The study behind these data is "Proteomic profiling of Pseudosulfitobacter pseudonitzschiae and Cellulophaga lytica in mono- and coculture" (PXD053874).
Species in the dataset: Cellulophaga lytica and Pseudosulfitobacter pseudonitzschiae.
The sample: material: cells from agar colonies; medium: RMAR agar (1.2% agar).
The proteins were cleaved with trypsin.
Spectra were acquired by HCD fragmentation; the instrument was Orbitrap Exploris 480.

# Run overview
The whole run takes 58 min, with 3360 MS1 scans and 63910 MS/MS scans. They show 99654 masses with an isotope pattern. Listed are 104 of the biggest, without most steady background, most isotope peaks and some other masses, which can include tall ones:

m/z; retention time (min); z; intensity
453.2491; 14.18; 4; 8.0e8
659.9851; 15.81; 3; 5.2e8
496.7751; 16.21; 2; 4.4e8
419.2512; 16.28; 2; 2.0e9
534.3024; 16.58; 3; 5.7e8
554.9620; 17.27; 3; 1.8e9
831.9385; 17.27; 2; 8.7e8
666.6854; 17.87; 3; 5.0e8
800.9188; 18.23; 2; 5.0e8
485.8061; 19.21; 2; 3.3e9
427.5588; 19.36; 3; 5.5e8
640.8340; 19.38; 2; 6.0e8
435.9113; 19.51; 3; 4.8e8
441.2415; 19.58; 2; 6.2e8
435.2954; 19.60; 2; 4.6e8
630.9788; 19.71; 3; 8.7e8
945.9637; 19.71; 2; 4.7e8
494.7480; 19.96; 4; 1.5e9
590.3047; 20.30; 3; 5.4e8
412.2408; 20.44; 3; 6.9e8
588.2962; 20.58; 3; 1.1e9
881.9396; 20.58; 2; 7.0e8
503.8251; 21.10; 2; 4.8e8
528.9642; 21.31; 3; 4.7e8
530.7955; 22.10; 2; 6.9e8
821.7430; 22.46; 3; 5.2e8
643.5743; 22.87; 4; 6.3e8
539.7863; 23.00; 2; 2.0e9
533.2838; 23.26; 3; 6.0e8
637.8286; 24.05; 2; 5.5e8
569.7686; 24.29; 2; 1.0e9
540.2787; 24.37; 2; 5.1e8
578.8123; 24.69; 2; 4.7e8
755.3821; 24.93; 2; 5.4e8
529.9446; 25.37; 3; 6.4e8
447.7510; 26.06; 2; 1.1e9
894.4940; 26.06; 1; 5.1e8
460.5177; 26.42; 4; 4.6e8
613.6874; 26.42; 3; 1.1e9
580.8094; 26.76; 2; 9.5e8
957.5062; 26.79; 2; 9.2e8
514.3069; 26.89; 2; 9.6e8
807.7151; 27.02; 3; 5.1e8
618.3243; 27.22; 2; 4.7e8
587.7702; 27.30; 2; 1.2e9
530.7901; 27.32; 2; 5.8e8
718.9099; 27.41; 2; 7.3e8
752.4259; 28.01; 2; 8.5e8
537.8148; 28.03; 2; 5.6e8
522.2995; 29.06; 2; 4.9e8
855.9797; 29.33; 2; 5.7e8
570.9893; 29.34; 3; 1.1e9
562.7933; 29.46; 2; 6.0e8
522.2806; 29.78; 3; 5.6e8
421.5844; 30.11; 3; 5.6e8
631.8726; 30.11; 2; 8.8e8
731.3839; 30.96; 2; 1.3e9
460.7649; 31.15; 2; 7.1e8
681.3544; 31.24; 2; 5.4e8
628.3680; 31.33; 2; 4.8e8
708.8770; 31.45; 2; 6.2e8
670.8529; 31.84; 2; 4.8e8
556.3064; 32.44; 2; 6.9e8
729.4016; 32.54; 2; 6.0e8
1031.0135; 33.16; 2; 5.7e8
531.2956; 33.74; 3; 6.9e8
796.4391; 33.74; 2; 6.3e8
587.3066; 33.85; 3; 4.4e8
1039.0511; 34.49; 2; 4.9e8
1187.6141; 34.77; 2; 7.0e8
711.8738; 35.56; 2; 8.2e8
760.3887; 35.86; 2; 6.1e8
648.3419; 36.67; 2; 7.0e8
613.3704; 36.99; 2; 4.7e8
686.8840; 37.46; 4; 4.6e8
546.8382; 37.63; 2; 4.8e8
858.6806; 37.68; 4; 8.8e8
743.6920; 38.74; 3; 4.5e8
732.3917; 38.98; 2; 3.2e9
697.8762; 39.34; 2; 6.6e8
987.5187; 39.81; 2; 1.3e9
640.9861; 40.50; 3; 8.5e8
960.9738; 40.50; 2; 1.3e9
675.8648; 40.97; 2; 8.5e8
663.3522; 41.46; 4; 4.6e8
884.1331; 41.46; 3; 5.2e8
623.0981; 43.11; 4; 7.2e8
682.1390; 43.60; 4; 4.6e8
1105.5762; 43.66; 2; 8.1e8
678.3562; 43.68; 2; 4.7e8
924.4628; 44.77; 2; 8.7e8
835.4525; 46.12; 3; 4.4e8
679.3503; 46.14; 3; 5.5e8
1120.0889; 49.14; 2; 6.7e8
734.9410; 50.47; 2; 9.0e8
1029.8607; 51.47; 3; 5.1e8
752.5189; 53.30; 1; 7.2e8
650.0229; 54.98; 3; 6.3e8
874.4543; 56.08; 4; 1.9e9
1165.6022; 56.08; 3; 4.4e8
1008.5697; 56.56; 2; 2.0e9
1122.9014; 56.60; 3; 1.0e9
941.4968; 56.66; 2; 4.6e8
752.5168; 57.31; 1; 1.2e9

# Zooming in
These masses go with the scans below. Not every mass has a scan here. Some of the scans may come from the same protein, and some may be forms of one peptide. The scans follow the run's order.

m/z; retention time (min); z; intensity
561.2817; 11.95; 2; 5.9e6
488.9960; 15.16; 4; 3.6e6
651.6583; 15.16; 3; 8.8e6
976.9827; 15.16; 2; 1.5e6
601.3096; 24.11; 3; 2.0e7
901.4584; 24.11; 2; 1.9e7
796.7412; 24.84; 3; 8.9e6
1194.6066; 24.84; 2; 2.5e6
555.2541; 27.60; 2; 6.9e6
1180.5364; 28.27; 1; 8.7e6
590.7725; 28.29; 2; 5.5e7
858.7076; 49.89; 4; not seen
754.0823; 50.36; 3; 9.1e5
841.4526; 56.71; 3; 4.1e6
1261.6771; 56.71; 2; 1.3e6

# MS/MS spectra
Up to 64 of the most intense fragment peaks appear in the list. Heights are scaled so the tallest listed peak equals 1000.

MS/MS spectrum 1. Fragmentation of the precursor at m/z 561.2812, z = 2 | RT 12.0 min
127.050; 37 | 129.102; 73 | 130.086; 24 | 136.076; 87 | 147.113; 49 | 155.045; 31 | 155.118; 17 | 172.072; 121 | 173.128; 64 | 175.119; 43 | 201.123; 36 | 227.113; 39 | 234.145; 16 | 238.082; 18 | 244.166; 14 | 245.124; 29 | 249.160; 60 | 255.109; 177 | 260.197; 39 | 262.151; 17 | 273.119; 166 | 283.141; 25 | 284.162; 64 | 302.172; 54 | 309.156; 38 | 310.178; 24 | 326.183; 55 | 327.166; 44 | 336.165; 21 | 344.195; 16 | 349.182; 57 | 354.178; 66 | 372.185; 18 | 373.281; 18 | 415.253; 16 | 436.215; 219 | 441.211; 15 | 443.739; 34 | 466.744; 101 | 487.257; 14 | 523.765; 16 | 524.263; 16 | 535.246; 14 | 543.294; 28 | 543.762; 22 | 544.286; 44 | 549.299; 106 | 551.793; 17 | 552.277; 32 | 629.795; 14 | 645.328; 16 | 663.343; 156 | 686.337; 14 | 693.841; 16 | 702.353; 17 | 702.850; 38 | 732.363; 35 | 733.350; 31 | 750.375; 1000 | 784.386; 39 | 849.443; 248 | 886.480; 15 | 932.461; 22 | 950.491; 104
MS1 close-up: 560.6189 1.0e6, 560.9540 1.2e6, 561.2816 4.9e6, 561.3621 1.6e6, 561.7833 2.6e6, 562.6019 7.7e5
Marked peaks: 175.119 (y1 +R); 262.151 (y2 +S); 349.182 (y3 +S); 436.215 (y4 +S); 549.299 (y5 +L); 663.343 (y6 +N); 750.375 (y7 +S); 849.443 (y8 +V); 950.491 (y9 +T); 172.072 (b2 +GN); 273.119 (b3 +T); 372.185 (b4 +V); 645.328 (y6-H2O); 732.363 (y7-H2O); 733.350 (y7-NH3); 466.744 (y9-H2O²⁺); 523.765 (y10-H2O²⁺); 524.263 (y10-NH3²⁺); 155.045 (b2-NH3); 255.109 (b3-H2O); 354.178 (b4-H2O); 441.211 (b5-H2O); 245.124 (a3); 344.195 (a4); 552.277 (parent-H2O²⁺); 173.128 (int TV-CO); 201.123 (int TV)
Best match: GNTVSNLSSSR (99%)

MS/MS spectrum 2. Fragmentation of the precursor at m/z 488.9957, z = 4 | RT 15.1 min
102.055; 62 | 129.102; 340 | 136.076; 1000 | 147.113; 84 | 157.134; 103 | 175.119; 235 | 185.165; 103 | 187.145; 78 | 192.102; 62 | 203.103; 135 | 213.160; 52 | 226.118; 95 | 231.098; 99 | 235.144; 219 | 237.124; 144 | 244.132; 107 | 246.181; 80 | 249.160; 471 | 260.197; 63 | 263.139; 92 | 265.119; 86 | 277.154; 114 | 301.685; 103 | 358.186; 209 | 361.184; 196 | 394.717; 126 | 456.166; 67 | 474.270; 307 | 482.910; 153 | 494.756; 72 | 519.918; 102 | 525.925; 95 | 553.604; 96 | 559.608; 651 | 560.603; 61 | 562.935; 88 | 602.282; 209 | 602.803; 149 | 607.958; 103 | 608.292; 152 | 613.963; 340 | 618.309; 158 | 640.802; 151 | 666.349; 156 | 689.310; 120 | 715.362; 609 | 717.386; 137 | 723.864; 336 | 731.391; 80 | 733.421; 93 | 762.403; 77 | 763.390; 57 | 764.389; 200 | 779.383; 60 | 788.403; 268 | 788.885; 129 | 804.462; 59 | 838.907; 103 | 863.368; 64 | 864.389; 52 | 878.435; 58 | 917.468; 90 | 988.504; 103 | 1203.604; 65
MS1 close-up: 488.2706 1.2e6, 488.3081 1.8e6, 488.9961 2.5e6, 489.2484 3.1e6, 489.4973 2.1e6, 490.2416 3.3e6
Marked peaks: 175.119 (y1 +R); 361.184 (y3 +AD); 474.270 (y4 +L); 301.685 (y5²⁺ +K); 717.386 (y6 +D); 394.717 (y7²⁺ +A); 917.468 (y8 +E); 988.504 (y9 +A); 494.756 (y9²⁺); 1203.604 (y11 +SQ); 666.349 (y12²⁺ +K); 723.864 (y13²⁺ +D); 482.910 (y13³⁺); 525.925 (y14³⁺ +E); 838.907 (y15²⁺ +T); 559.608 (y15³⁺); 613.963 (y16³⁺ +Y); 277.154 (b2 +IY); 779.383 (y14-H2O²⁺); 249.160 (a2); 203.103 (int TE-CO); 231.098 (int TE); 237.124 (int YT-CO); 265.119 (int YT); 102.055 (immonium E); 136.076 (immonium Y)
Best match: IYTEDKSQAEADKLADR (99%)

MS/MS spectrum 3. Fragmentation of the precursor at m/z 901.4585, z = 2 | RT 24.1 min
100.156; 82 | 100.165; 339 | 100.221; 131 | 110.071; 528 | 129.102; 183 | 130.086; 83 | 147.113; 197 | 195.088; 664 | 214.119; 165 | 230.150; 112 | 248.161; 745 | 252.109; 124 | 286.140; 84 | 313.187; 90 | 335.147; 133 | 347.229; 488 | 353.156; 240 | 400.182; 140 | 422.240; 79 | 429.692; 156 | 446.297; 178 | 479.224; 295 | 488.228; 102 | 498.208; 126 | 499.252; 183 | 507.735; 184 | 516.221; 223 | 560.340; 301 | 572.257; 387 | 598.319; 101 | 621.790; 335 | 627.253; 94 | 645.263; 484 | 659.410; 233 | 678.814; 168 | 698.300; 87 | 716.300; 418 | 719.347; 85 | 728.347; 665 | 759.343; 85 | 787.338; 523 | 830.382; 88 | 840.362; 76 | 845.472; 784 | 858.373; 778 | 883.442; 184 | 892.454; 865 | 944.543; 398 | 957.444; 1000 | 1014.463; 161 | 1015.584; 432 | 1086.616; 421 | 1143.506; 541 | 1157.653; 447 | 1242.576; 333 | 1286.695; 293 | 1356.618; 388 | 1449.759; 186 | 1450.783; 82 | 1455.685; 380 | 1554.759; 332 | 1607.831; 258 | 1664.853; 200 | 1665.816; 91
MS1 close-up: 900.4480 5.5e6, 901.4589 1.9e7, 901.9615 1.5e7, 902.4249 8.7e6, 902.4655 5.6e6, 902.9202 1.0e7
Marked peaks: 147.113 (y1 +K); 248.161 (y2 +T); 347.229 (y3 +V); 446.297 (y4 +V); 560.340 (y5 +N); 659.410 (y6 +V); 845.472 (y8 +GE); 944.543 (y9 +V); 1015.584 (y10 +A); 1086.616 (y11 +A); 1157.653 (y12 +A); 1286.695 (y13 +E); 1449.759 (y14 +Y); 1607.831 (y16 +GT); 1664.853 (y17 +G); 195.088 (b2 +HG); 252.109 (b3 +G); 353.156 (b4 +T); 516.221 (b5 +Y); 645.263 (b6 +E); 716.300 (b7 +A); 787.338 (b8 +A); 858.373 (b9 +A); 429.692 (b9²⁺); 957.444 (b10 +V); 479.224 (b10²⁺); 1014.463 (b11 +G); 507.735 (b11²⁺); 1143.506 (b12 +E); 572.257 (b12²⁺); 1242.576 (b13 +V); 621.790 (b13²⁺); 1356.618 (b14 +N); 678.814 (b14²⁺); 1455.685 (b15 +V); 728.347 (b15²⁺); 1554.759 (b16 +V); 129.102 (y1-H2O); 130.086 (y1-NH3); 230.150 (y2-H2O); 335.147 (b4-H2O); 498.208 (b5-H2O); 627.253 (b6-H2O); 840.362 (b9-H2O); 719.347 (b15-H2O²⁺); 488.228 (a5); 759.343 (a8); 830.382 (a9); 892.454 (parent-H2O²⁺); 214.119 (int VN); 286.140 (int VGE); 313.187 (int VNV); 400.182 (int GEVN); 110.071 (immonium H)
Best match: HGGTYEAAAVGEVNVVTK (99%)

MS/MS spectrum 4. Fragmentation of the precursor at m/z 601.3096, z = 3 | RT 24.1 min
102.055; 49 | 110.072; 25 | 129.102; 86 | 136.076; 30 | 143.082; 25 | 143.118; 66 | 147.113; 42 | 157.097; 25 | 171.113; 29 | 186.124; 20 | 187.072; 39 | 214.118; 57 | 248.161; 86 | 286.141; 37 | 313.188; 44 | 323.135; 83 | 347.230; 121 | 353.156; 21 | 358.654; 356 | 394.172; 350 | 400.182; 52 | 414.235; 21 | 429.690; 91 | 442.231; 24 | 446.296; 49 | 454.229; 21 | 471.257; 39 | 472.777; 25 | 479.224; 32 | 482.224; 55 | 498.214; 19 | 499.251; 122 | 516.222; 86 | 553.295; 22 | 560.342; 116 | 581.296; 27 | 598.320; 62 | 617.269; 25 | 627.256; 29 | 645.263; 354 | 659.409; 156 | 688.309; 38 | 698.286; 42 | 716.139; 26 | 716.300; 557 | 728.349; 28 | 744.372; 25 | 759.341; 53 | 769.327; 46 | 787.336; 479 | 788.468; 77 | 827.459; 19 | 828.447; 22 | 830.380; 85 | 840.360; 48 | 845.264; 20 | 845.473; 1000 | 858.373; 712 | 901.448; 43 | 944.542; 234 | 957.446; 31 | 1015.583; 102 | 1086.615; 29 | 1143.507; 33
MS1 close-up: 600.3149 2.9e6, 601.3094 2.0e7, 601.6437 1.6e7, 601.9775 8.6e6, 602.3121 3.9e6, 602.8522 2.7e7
Same neutral mass as scan 3, at another charge and at about the same time. The peaks in common include scan 3's y3, y4, y5, y6, y8, y9, y10 and y11.
Marked peaks: 147.113 (y1 +K); 248.161 (y2 +T); 347.230 (y3 +V); 446.296 (y4 +V); 560.342 (y5 +N); 659.409 (y6 +V); 845.473 (y8 +GE); 944.542 (y9 +V); 472.777 (y9²⁺); 1015.583 (y10 +A); 1086.615 (y11 +A); 353.156 (b4); 516.222 (b5 +Y); 645.263 (b6 +E); 323.135 (b6²⁺); 716.300 (b7 +A); 358.654 (b7²⁺); 787.336 (b8 +A); 394.172 (b8²⁺); 858.373 (b9 +A); 429.690 (b9²⁺); 957.446 (b10 +V); 479.224 (b10²⁺); 1143.507 (b12 +GE); 728.349 (b15²⁺ +VNV); 129.102 (y1-H2O); 827.459 (y8-H2O); 828.447 (y8-NH3); 414.235 (y8-H2O²⁺); 498.214 (b5-H2O); 627.256 (b6-H2O); 698.286 (b7-H2O); 769.327 (b8-H2O); 840.360 (b9-H2O); 617.269 (a6); 688.309 (a7); 759.341 (a8); 830.380 (a9); 143.082 (int AA); 143.118 (int AV-CO); 157.097 (int VG); 171.113 (int AV); 186.124 (int VN-CO); 187.072 (int GE); 214.118 (int VN); 286.141 (int VGE); 313.188 (int VNV); 400.182 (int GEVN); 442.231 (int EVNV); 102.055 (immonium E); 110.072 (immonium H); 136.076 (immonium Y)
Best match: HGGTYEAAAVGEVNVVTK (99%)

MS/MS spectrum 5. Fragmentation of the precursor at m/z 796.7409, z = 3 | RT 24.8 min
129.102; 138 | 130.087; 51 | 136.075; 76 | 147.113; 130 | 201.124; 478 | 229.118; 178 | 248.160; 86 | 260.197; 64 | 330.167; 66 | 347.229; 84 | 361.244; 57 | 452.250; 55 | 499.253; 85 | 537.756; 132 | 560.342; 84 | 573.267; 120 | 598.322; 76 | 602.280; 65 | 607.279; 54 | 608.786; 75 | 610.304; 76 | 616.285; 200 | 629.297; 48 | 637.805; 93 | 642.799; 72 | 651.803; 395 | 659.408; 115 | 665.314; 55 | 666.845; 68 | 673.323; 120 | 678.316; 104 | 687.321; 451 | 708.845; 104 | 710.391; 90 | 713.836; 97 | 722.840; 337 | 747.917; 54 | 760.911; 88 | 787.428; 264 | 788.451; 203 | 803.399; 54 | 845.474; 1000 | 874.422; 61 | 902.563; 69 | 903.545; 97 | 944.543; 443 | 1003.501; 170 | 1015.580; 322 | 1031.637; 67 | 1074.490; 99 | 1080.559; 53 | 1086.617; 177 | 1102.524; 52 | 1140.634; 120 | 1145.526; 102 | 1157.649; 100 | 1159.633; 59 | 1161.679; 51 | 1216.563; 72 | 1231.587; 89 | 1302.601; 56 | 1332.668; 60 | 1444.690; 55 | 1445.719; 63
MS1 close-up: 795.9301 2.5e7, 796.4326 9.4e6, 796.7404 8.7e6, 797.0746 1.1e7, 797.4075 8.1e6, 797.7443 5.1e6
Against scan 4, this peptide measures about 586.29 Da heavier. Recurring here: that scan's y2, y3, y5, y6, y8, y9, y10 and y11. Moved by the same mass, divided by the ion's charge: scan 4's b5 to 1102.524 (b10 here), b6²⁺ to 616.285 (b11²⁺ here), b7 to 1302.601 (b12 here), b7²⁺ to 651.803 (b12²⁺ here), b8²⁺ to 687.321 (b13²⁺ here).
Marked peaks: 147.113 (y1 +K); 248.160 (y2 +T); 347.229 (y3 +V); 560.342 (y5 +NV); 659.408 (y6 +V); 788.451 (y7 +E); 845.474 (y8 +G); 944.543 (y9 +V); 1015.580 (y10 +A); 1086.617 (y11 +A); 1157.649 (y12 +A); 1080.559 (y21²⁺); 229.118 (b2 +DI); 330.167 (b3 +T); 1102.524 (b10); 616.285 (b11²⁺ +E); 1302.601 (b12 +A); 651.803 (b12²⁺); 687.321 (b13²⁺ +A); 722.840 (b14²⁺ +A); 129.102 (y1-H2O); 130.087 (y1-NH3); 1140.634 (y12-NH3); 607.279 (b11-H2O²⁺); 642.799 (b12-H2O²⁺); 678.316 (b13-H2O²⁺); 713.836 (b14-H2O²⁺); 201.124 (a2); 136.075 (immonium Y)
Best match: DITEKHGGTYEAAAVGEVNVVTK (99%)

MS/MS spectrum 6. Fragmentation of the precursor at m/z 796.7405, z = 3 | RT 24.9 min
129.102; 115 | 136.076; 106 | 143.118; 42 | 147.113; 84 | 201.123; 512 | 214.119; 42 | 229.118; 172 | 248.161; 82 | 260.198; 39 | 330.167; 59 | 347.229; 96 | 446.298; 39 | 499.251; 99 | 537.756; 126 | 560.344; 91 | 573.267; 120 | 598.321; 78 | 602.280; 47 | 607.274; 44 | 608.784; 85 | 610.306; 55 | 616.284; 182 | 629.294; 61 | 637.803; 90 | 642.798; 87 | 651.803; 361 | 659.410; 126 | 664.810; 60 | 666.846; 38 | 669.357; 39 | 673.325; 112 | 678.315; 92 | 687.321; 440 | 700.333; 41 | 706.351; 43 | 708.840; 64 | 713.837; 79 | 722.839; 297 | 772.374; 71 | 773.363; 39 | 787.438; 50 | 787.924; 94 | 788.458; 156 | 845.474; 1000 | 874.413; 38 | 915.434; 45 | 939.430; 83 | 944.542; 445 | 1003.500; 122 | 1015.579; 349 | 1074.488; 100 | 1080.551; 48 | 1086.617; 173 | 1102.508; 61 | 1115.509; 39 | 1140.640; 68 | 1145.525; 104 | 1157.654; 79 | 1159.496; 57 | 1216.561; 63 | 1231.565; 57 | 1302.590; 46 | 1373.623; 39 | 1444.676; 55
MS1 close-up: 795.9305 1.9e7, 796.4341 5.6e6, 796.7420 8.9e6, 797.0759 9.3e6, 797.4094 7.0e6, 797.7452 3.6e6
Same precursor as scan 5 and at about the same time. Recurring here: scan 5's y6, y7, y8, y9, y10, y11, y12 and y21²⁺.
Marked peaks: 147.113 (y1 +K); 248.161 (y2 +T); 347.229 (y3 +V); 446.298 (y4 +V); 560.344 (y5 +N); 659.410 (y6 +V); 788.458 (y7 +E); 845.474 (y8 +G); 944.542 (y9 +V); 1015.579 (y10 +A); 1086.617 (y11 +A); 1157.654 (y12 +A); 1080.551 (y21²⁺); 229.118 (b2 +DI); 330.167 (b3 +T); 1102.508 (b10); 1231.565 (b11 +E); 616.284 (b11²⁺); 1302.590 (b12 +A); 651.803 (b12²⁺); 1373.623 (b13 +A); 687.321 (b13²⁺); 1444.676 (b14 +A); 722.839 (b14²⁺); 772.374 (b15²⁺ +V); 129.102 (y1-H2O); 706.351 (b6-H2O); 607.274 (b11-H2O²⁺); 642.798 (b12-H2O²⁺); 678.315 (b13-H2O²⁺); 713.837 (b14-H2O²⁺); 201.123 (a2); 214.119 (int VN); 136.076 (immonium Y)
Best match: DITEKHGGTYEAAAVGEVNVVTK (99%)

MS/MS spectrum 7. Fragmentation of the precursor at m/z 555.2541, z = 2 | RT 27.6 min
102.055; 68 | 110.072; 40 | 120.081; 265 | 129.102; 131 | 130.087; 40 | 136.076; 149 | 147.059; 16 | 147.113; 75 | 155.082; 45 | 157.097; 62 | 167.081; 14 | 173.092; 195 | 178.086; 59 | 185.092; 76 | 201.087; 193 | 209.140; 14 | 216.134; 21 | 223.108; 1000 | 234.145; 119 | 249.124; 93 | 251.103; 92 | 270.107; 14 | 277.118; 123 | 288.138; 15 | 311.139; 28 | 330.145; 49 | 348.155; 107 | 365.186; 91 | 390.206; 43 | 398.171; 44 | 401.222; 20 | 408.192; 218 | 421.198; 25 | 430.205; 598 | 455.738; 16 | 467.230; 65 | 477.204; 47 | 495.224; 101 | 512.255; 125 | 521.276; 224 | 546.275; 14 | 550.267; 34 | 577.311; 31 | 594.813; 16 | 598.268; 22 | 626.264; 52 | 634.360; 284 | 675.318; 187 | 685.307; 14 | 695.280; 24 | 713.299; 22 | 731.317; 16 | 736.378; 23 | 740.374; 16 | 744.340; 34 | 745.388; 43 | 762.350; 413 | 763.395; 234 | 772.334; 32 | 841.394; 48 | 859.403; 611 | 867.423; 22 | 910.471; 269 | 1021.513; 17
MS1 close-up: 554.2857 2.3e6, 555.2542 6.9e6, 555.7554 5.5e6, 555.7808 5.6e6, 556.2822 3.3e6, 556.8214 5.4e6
Marked peaks: 147.113 (y1 +K); 234.145 (y2 +S); 365.186 (y3 +M); 512.255 (y4 +F); 675.318 (y5 +Y); 762.350 (y6 +S); 859.403 (y7 +P); 430.205 (y7²⁺); 251.103 (b2 +SY); 348.155 (b3 +P); 129.102 (y1-H2O); 130.087 (y1-NH3); 216.134 (y2-H2O); 495.224 (y4-NH3); 744.340 (y6-H2O); 841.394 (y7-H2O); 421.198 (y7-H2O²⁺); 330.145 (b3-H2O); 223.108 (a2); 157.097 (int PS-CO); 167.081 (int PS-H2O); 185.092 (int PS); 311.139 (int YF); 398.171 (int SYF); 626.264 (int PSYFM); 713.299 (int PSYFMS); 120.081 (immonium F); 136.076 (immonium Y)
Best match: SYPSYFMSK (99%)

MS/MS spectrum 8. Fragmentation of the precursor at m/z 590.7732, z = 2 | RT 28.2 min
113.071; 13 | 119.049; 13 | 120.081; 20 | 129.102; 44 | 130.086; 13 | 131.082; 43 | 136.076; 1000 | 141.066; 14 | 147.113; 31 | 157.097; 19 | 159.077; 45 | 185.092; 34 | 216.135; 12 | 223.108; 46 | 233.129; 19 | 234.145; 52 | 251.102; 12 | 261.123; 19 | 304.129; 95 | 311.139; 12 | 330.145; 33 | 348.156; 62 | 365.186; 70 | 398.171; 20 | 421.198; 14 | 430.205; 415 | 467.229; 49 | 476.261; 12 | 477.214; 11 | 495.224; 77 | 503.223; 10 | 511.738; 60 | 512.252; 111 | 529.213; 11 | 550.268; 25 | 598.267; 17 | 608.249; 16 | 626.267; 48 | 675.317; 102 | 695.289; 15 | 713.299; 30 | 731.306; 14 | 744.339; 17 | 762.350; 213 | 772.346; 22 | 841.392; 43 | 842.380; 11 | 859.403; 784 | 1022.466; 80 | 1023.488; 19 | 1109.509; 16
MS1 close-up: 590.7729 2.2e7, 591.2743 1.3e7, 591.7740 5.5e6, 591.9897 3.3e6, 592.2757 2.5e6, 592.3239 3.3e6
Relative to scan 7, the neutral mass is about 71.04 Da heavier. The peaks in common include that scan's y1, y2, y3, y4, y5, y6, y7 and y7²⁺.
Marked peaks: 147.113 (y1 +K); 234.145 (y2 +S); 365.186 (y3 +M); 512.252 (y4 +F); 675.317 (y5 +Y); 762.350 (y6 +S); 859.403 (y7 +P); 430.205 (y7²⁺); 1022.466 (y8 +Y); 511.738 (y8²⁺); 1109.509 (y9 +S); 159.077 (b2 +AS); 129.102 (y1-H2O); 130.086 (y1-NH3); 216.135 (y2-H2O); 348.156 (y3-NH3); 495.224 (y4-NH3); 744.339 (y6-H2O); 841.392 (y7-H2O); 842.380 (y7-NH3); 421.198 (y7-H2O²⁺); 503.223 (y8-NH3²⁺); 141.066 (b2-H2O); 304.129 (b3-H2O); 131.082 (a2); 157.097 (int PS-CO); 185.092 (int PS); 223.108 (int SY-CO); 233.129 (int YP-CO); 251.102 (int SY); 261.123 (int YP); 311.139 (int YF); 398.171 (int SYF); 529.213 (int SYFM); 626.267 (int PSYFM); 713.299 (int PSYFMS); 120.081 (immonium F); 136.076 (immonium Y)
Best match: ASYPSYFMSK (99%)

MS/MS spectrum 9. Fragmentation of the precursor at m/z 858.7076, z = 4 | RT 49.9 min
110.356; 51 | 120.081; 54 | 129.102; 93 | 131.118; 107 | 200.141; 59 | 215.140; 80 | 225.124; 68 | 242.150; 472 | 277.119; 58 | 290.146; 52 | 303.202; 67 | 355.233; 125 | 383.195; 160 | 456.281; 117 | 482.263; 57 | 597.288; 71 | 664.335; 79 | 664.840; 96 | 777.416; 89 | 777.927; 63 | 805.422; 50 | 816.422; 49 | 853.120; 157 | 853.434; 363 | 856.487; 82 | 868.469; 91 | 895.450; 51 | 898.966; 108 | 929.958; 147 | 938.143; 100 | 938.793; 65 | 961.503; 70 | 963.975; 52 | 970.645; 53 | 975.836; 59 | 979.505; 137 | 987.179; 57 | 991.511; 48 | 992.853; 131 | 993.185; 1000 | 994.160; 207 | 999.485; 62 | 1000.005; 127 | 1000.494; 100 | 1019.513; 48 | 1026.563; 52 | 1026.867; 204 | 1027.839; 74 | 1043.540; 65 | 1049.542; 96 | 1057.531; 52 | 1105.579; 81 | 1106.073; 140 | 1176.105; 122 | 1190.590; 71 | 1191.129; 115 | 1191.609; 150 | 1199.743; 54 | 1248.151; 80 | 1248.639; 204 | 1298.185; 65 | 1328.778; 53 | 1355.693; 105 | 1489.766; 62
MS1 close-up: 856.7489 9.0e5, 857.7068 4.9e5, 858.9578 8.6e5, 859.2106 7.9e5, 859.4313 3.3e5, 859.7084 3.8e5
Marked peaks: 303.202 (y3 +GVK); 1190.590 (y11); 805.422 (y14²⁺ +KYK); 963.975 (y17²⁺ +MAD); 999.485 (y18²⁺ +A); 1105.579 (y20²⁺ +LV); 1248.151 (y23²⁺ +DGI); 992.853 (y28³⁺); 242.150 (b2 +IQ); 355.233 (b3 +L); 456.281 (b4 +T); 129.102 (y1-H2O); 225.124 (b2-NH3); 1106.073 (y20²⁺ M+1)
Best match: IQLTPGLDVDGILVAMADKYKNEDISTIDGVK (90%)

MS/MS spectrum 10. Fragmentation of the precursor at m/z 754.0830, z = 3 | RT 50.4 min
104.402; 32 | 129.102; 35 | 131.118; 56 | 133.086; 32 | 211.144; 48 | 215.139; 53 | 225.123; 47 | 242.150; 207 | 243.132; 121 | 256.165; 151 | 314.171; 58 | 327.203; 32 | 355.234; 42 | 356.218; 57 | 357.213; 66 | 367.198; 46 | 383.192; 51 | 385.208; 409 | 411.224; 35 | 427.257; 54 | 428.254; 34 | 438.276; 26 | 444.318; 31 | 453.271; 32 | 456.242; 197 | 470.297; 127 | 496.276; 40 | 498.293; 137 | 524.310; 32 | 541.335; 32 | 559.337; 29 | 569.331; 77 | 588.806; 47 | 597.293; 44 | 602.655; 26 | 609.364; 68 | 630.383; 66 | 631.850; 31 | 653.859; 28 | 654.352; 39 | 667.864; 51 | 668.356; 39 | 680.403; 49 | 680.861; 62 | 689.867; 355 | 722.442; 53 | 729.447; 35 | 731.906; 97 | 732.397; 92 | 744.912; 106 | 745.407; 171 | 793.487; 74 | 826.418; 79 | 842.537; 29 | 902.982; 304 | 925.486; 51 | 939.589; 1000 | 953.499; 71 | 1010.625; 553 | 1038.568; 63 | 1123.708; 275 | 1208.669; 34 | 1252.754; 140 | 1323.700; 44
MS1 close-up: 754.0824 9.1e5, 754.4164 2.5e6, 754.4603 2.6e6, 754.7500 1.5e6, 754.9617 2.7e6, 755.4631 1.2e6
Marked peaks: 438.276 (y3 +KYK); 826.418 (y7); 925.486 (y8 +V); 1038.568 (y9 +L); 1208.669 (y11 +GI); 1323.700 (y12 +D); 902.982 (y17²⁺); 953.499 (y18²⁺ +T); 242.150 (b2 +IQ); 355.234 (b3 +L); 129.102 (y1-H2O); 225.123 (b2-NH3)
Best match: IQLTPGLDVDGILVAMADKYK (90%)
Further peaks fit a co-eluting peptide: AAIEIAPLVADIIAK [z=2] - 256.165 (b3); 385.208 (b4); 444.318 (y4); 498.293 (b5); 569.331 (b6); 630.383 (y6); 842.537 (y8); 939.589 (y9); 1010.625 (y10); 1123.708 (y11); 1252.754 (y12)

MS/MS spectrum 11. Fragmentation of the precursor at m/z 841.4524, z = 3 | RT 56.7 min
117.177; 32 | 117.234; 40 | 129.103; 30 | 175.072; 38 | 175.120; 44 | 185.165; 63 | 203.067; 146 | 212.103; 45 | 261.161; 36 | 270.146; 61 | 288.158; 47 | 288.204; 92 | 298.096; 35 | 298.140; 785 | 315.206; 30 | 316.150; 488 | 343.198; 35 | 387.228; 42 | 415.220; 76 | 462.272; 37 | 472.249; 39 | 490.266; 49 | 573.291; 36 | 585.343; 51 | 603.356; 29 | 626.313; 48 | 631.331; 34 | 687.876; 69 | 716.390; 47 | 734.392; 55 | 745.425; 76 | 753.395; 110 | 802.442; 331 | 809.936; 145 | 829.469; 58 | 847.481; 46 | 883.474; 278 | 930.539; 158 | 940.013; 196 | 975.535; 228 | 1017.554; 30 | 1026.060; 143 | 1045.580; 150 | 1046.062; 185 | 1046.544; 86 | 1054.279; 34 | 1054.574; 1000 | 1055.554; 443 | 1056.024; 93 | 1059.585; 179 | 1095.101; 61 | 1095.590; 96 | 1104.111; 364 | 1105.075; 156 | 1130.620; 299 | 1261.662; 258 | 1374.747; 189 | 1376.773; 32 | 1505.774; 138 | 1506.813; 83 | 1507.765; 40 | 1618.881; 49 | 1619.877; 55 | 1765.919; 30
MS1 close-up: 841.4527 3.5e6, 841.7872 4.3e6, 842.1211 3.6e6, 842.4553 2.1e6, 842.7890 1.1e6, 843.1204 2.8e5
Marked peaks: 175.120 (y1 +R); 288.204 (y2 +L); 745.425 (y7); 802.442 (y8 +G); 930.539 (y9 +K); 1059.585 (y10 +E); 1130.620 (y11 +A); 631.331 (y12²⁺ +M); 1374.747 (y13 +L); 687.876 (y13²⁺); 1505.774 (y14 +M); 753.395 (y14²⁺); 1618.881 (y15 +L); 809.936 (y15²⁺); 1765.919 (y16 +F); 883.474 (y16²⁺); 940.013 (y17²⁺ +L); 975.535 (y18²⁺ +A); 1026.060 (y19²⁺ +T); 1054.574 (y20²⁺ +G); 1104.111 (y21²⁺ +V); 203.067 (b2 +DS); 316.150 (b3 +L); 415.220 (b4 +V); 472.249 (b5 +G); 573.291 (b6 +T); 1017.554 (b10); 1046.062 (y20-NH3²⁺); 1095.101 (y21-H2O²⁺); 1095.590 (y21-NH3²⁺); 298.140 (b3-H2O); 626.313 (b7-H2O); 175.072 (a2); 288.158 (a3); 387.228 (a4); 261.161 (int LF); 343.198 (int GTAL); 1619.877 (y15 M+1)
Best match: DSLVGTALFLMLMAEKGGTVAELR (99%)

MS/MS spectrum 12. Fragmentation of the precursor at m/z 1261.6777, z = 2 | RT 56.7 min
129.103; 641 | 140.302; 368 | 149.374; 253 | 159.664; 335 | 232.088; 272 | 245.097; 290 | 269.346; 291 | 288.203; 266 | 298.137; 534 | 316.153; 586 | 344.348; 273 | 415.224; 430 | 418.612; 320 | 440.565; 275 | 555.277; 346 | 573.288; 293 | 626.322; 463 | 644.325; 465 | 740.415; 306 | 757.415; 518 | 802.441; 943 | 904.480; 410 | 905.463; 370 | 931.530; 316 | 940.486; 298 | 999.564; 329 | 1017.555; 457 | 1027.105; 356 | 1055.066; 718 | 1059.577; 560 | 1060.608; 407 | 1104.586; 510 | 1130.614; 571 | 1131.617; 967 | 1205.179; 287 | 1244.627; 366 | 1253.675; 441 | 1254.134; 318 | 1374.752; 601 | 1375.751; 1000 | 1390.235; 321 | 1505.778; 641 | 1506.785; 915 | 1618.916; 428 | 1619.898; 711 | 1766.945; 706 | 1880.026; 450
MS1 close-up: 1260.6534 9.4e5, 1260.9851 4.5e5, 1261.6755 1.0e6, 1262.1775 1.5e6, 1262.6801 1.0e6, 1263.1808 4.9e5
Same neutral mass as scan 11, in a different charge state and at about the same time. The peaks in common include scan 11's b6, b10, y2, y8, y10, y11, y13 and y14.
Marked peaks: 288.203 (y2 +LR); 802.441 (y8); 1059.577 (y10 +EK); 1130.614 (y11 +A); 1374.752 (y13 +LM); 1505.778 (y14 +M); 316.153 (b3 +DSL); 415.224 (b4 +V); 573.288 (b6 +GT); 644.325 (b7 +A); 757.415 (b8 +L); 904.480 (b9 +F); 1017.555 (b10 +L); 1244.627 (y12-NH3); 298.137 (b3-H2O); 555.277 (b6-H2O); 626.322 (b7-H2O); 999.564 (b10-H2O); 1375.751 (y13 M+1); 1506.785 (y14 M+1)
Best match: DSLVGTALFLMLMAEKGGTVAELR (99%)

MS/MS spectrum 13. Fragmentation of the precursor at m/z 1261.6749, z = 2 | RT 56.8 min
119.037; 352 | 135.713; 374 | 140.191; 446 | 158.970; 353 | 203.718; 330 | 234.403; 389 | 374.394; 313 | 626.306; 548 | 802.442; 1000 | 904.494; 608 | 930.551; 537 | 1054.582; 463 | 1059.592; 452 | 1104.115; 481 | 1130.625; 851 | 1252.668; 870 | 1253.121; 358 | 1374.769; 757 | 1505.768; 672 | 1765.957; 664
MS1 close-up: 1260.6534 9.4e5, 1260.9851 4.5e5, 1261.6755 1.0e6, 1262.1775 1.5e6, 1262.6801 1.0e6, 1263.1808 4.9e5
Same neutral mass as scan 11, at another charge and at about the same time. Shared peaks include scan 11's y8, y9, y10, y11, y13, y20²⁺ and y21²⁺.
Marked peaks: 802.442 (y8); 930.551 (y9 +K); 1059.592 (y10 +E); 1130.625 (y11 +A); 1374.769 (y13 +LM); 1765.957 (y16 +FLM); 1054.582 (y20²⁺); 1104.115 (y21²⁺ +V); 904.494 (b9); 1252.668 (parent-H2O²⁺)
Best match: DSLVGTALFLMLMAEKGGTVAELR (90%)

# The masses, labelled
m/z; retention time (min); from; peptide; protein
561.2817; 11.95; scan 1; GNTVSNLSSSR; Phosphoglucosamine mutase (F0RBI3)
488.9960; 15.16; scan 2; IYTEDKSQAEADKLADR; Phosphoglucosamine mutase (F0RBI3)
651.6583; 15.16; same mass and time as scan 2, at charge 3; IYTEDKSQAEADKLADR; Phosphoglucosamine mutase (F0RBI3)
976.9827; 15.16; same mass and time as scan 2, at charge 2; IYTEDKSQAEADKLADR; Phosphoglucosamine mutase (F0RBI3)
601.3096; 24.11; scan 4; HGGTYEAAAVGEVNVVTK; Phosphoglucosamine mutase (F0RBI3)
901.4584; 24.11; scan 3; HGGTYEAAAVGEVNVVTK; Phosphoglucosamine mutase (F0RBI3)
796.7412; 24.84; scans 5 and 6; DITEKHGGTYEAAAVGEVNVVTK; Phosphoglucosamine mutase (F0RBI3)
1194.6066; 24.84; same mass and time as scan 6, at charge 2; DITEKHGGTYEAAAVGEVNVVTK; Phosphoglucosamine mutase (F0RBI3)
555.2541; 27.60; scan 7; SYPSYFMSK; Phosphoglucosamine mutase (F0RBI3)
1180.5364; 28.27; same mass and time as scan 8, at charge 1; ASYPSYFMSK; Phosphoglucosamine mutase (F0RBI3)
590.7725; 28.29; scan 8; ASYPSYFMSK; Phosphoglucosamine mutase (F0RBI3)
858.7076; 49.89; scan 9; IQLTPGLDVDGILVAMADKYKNEDISTIDGVK; Phosphoglucosamine mutase (F0RBI3)
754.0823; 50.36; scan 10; IQLTPGLDVDGILVAMADKYK; Phosphoglucosamine mutase (F0RBI3)
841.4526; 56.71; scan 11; DSLVGTALFLMLMAEKGGTVAELR; Phosphoglucosamine mutase (F0RBI3)
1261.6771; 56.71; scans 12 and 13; DSLVGTALFLMLMAEKGGTVAELR; Phosphoglucosamine mutase (F0RBI3)

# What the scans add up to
- Scans 1, 2, 3, 4, 5, 6, 7, 8, 9, 10, 11, 12 and 13: 9 peptides of Phosphoglucosamine mutase (Celly_2816, F0RBI3). These scans cover residues 285-295, 299-321, 347-380, 383-414 and 435-451 of its 462 residues.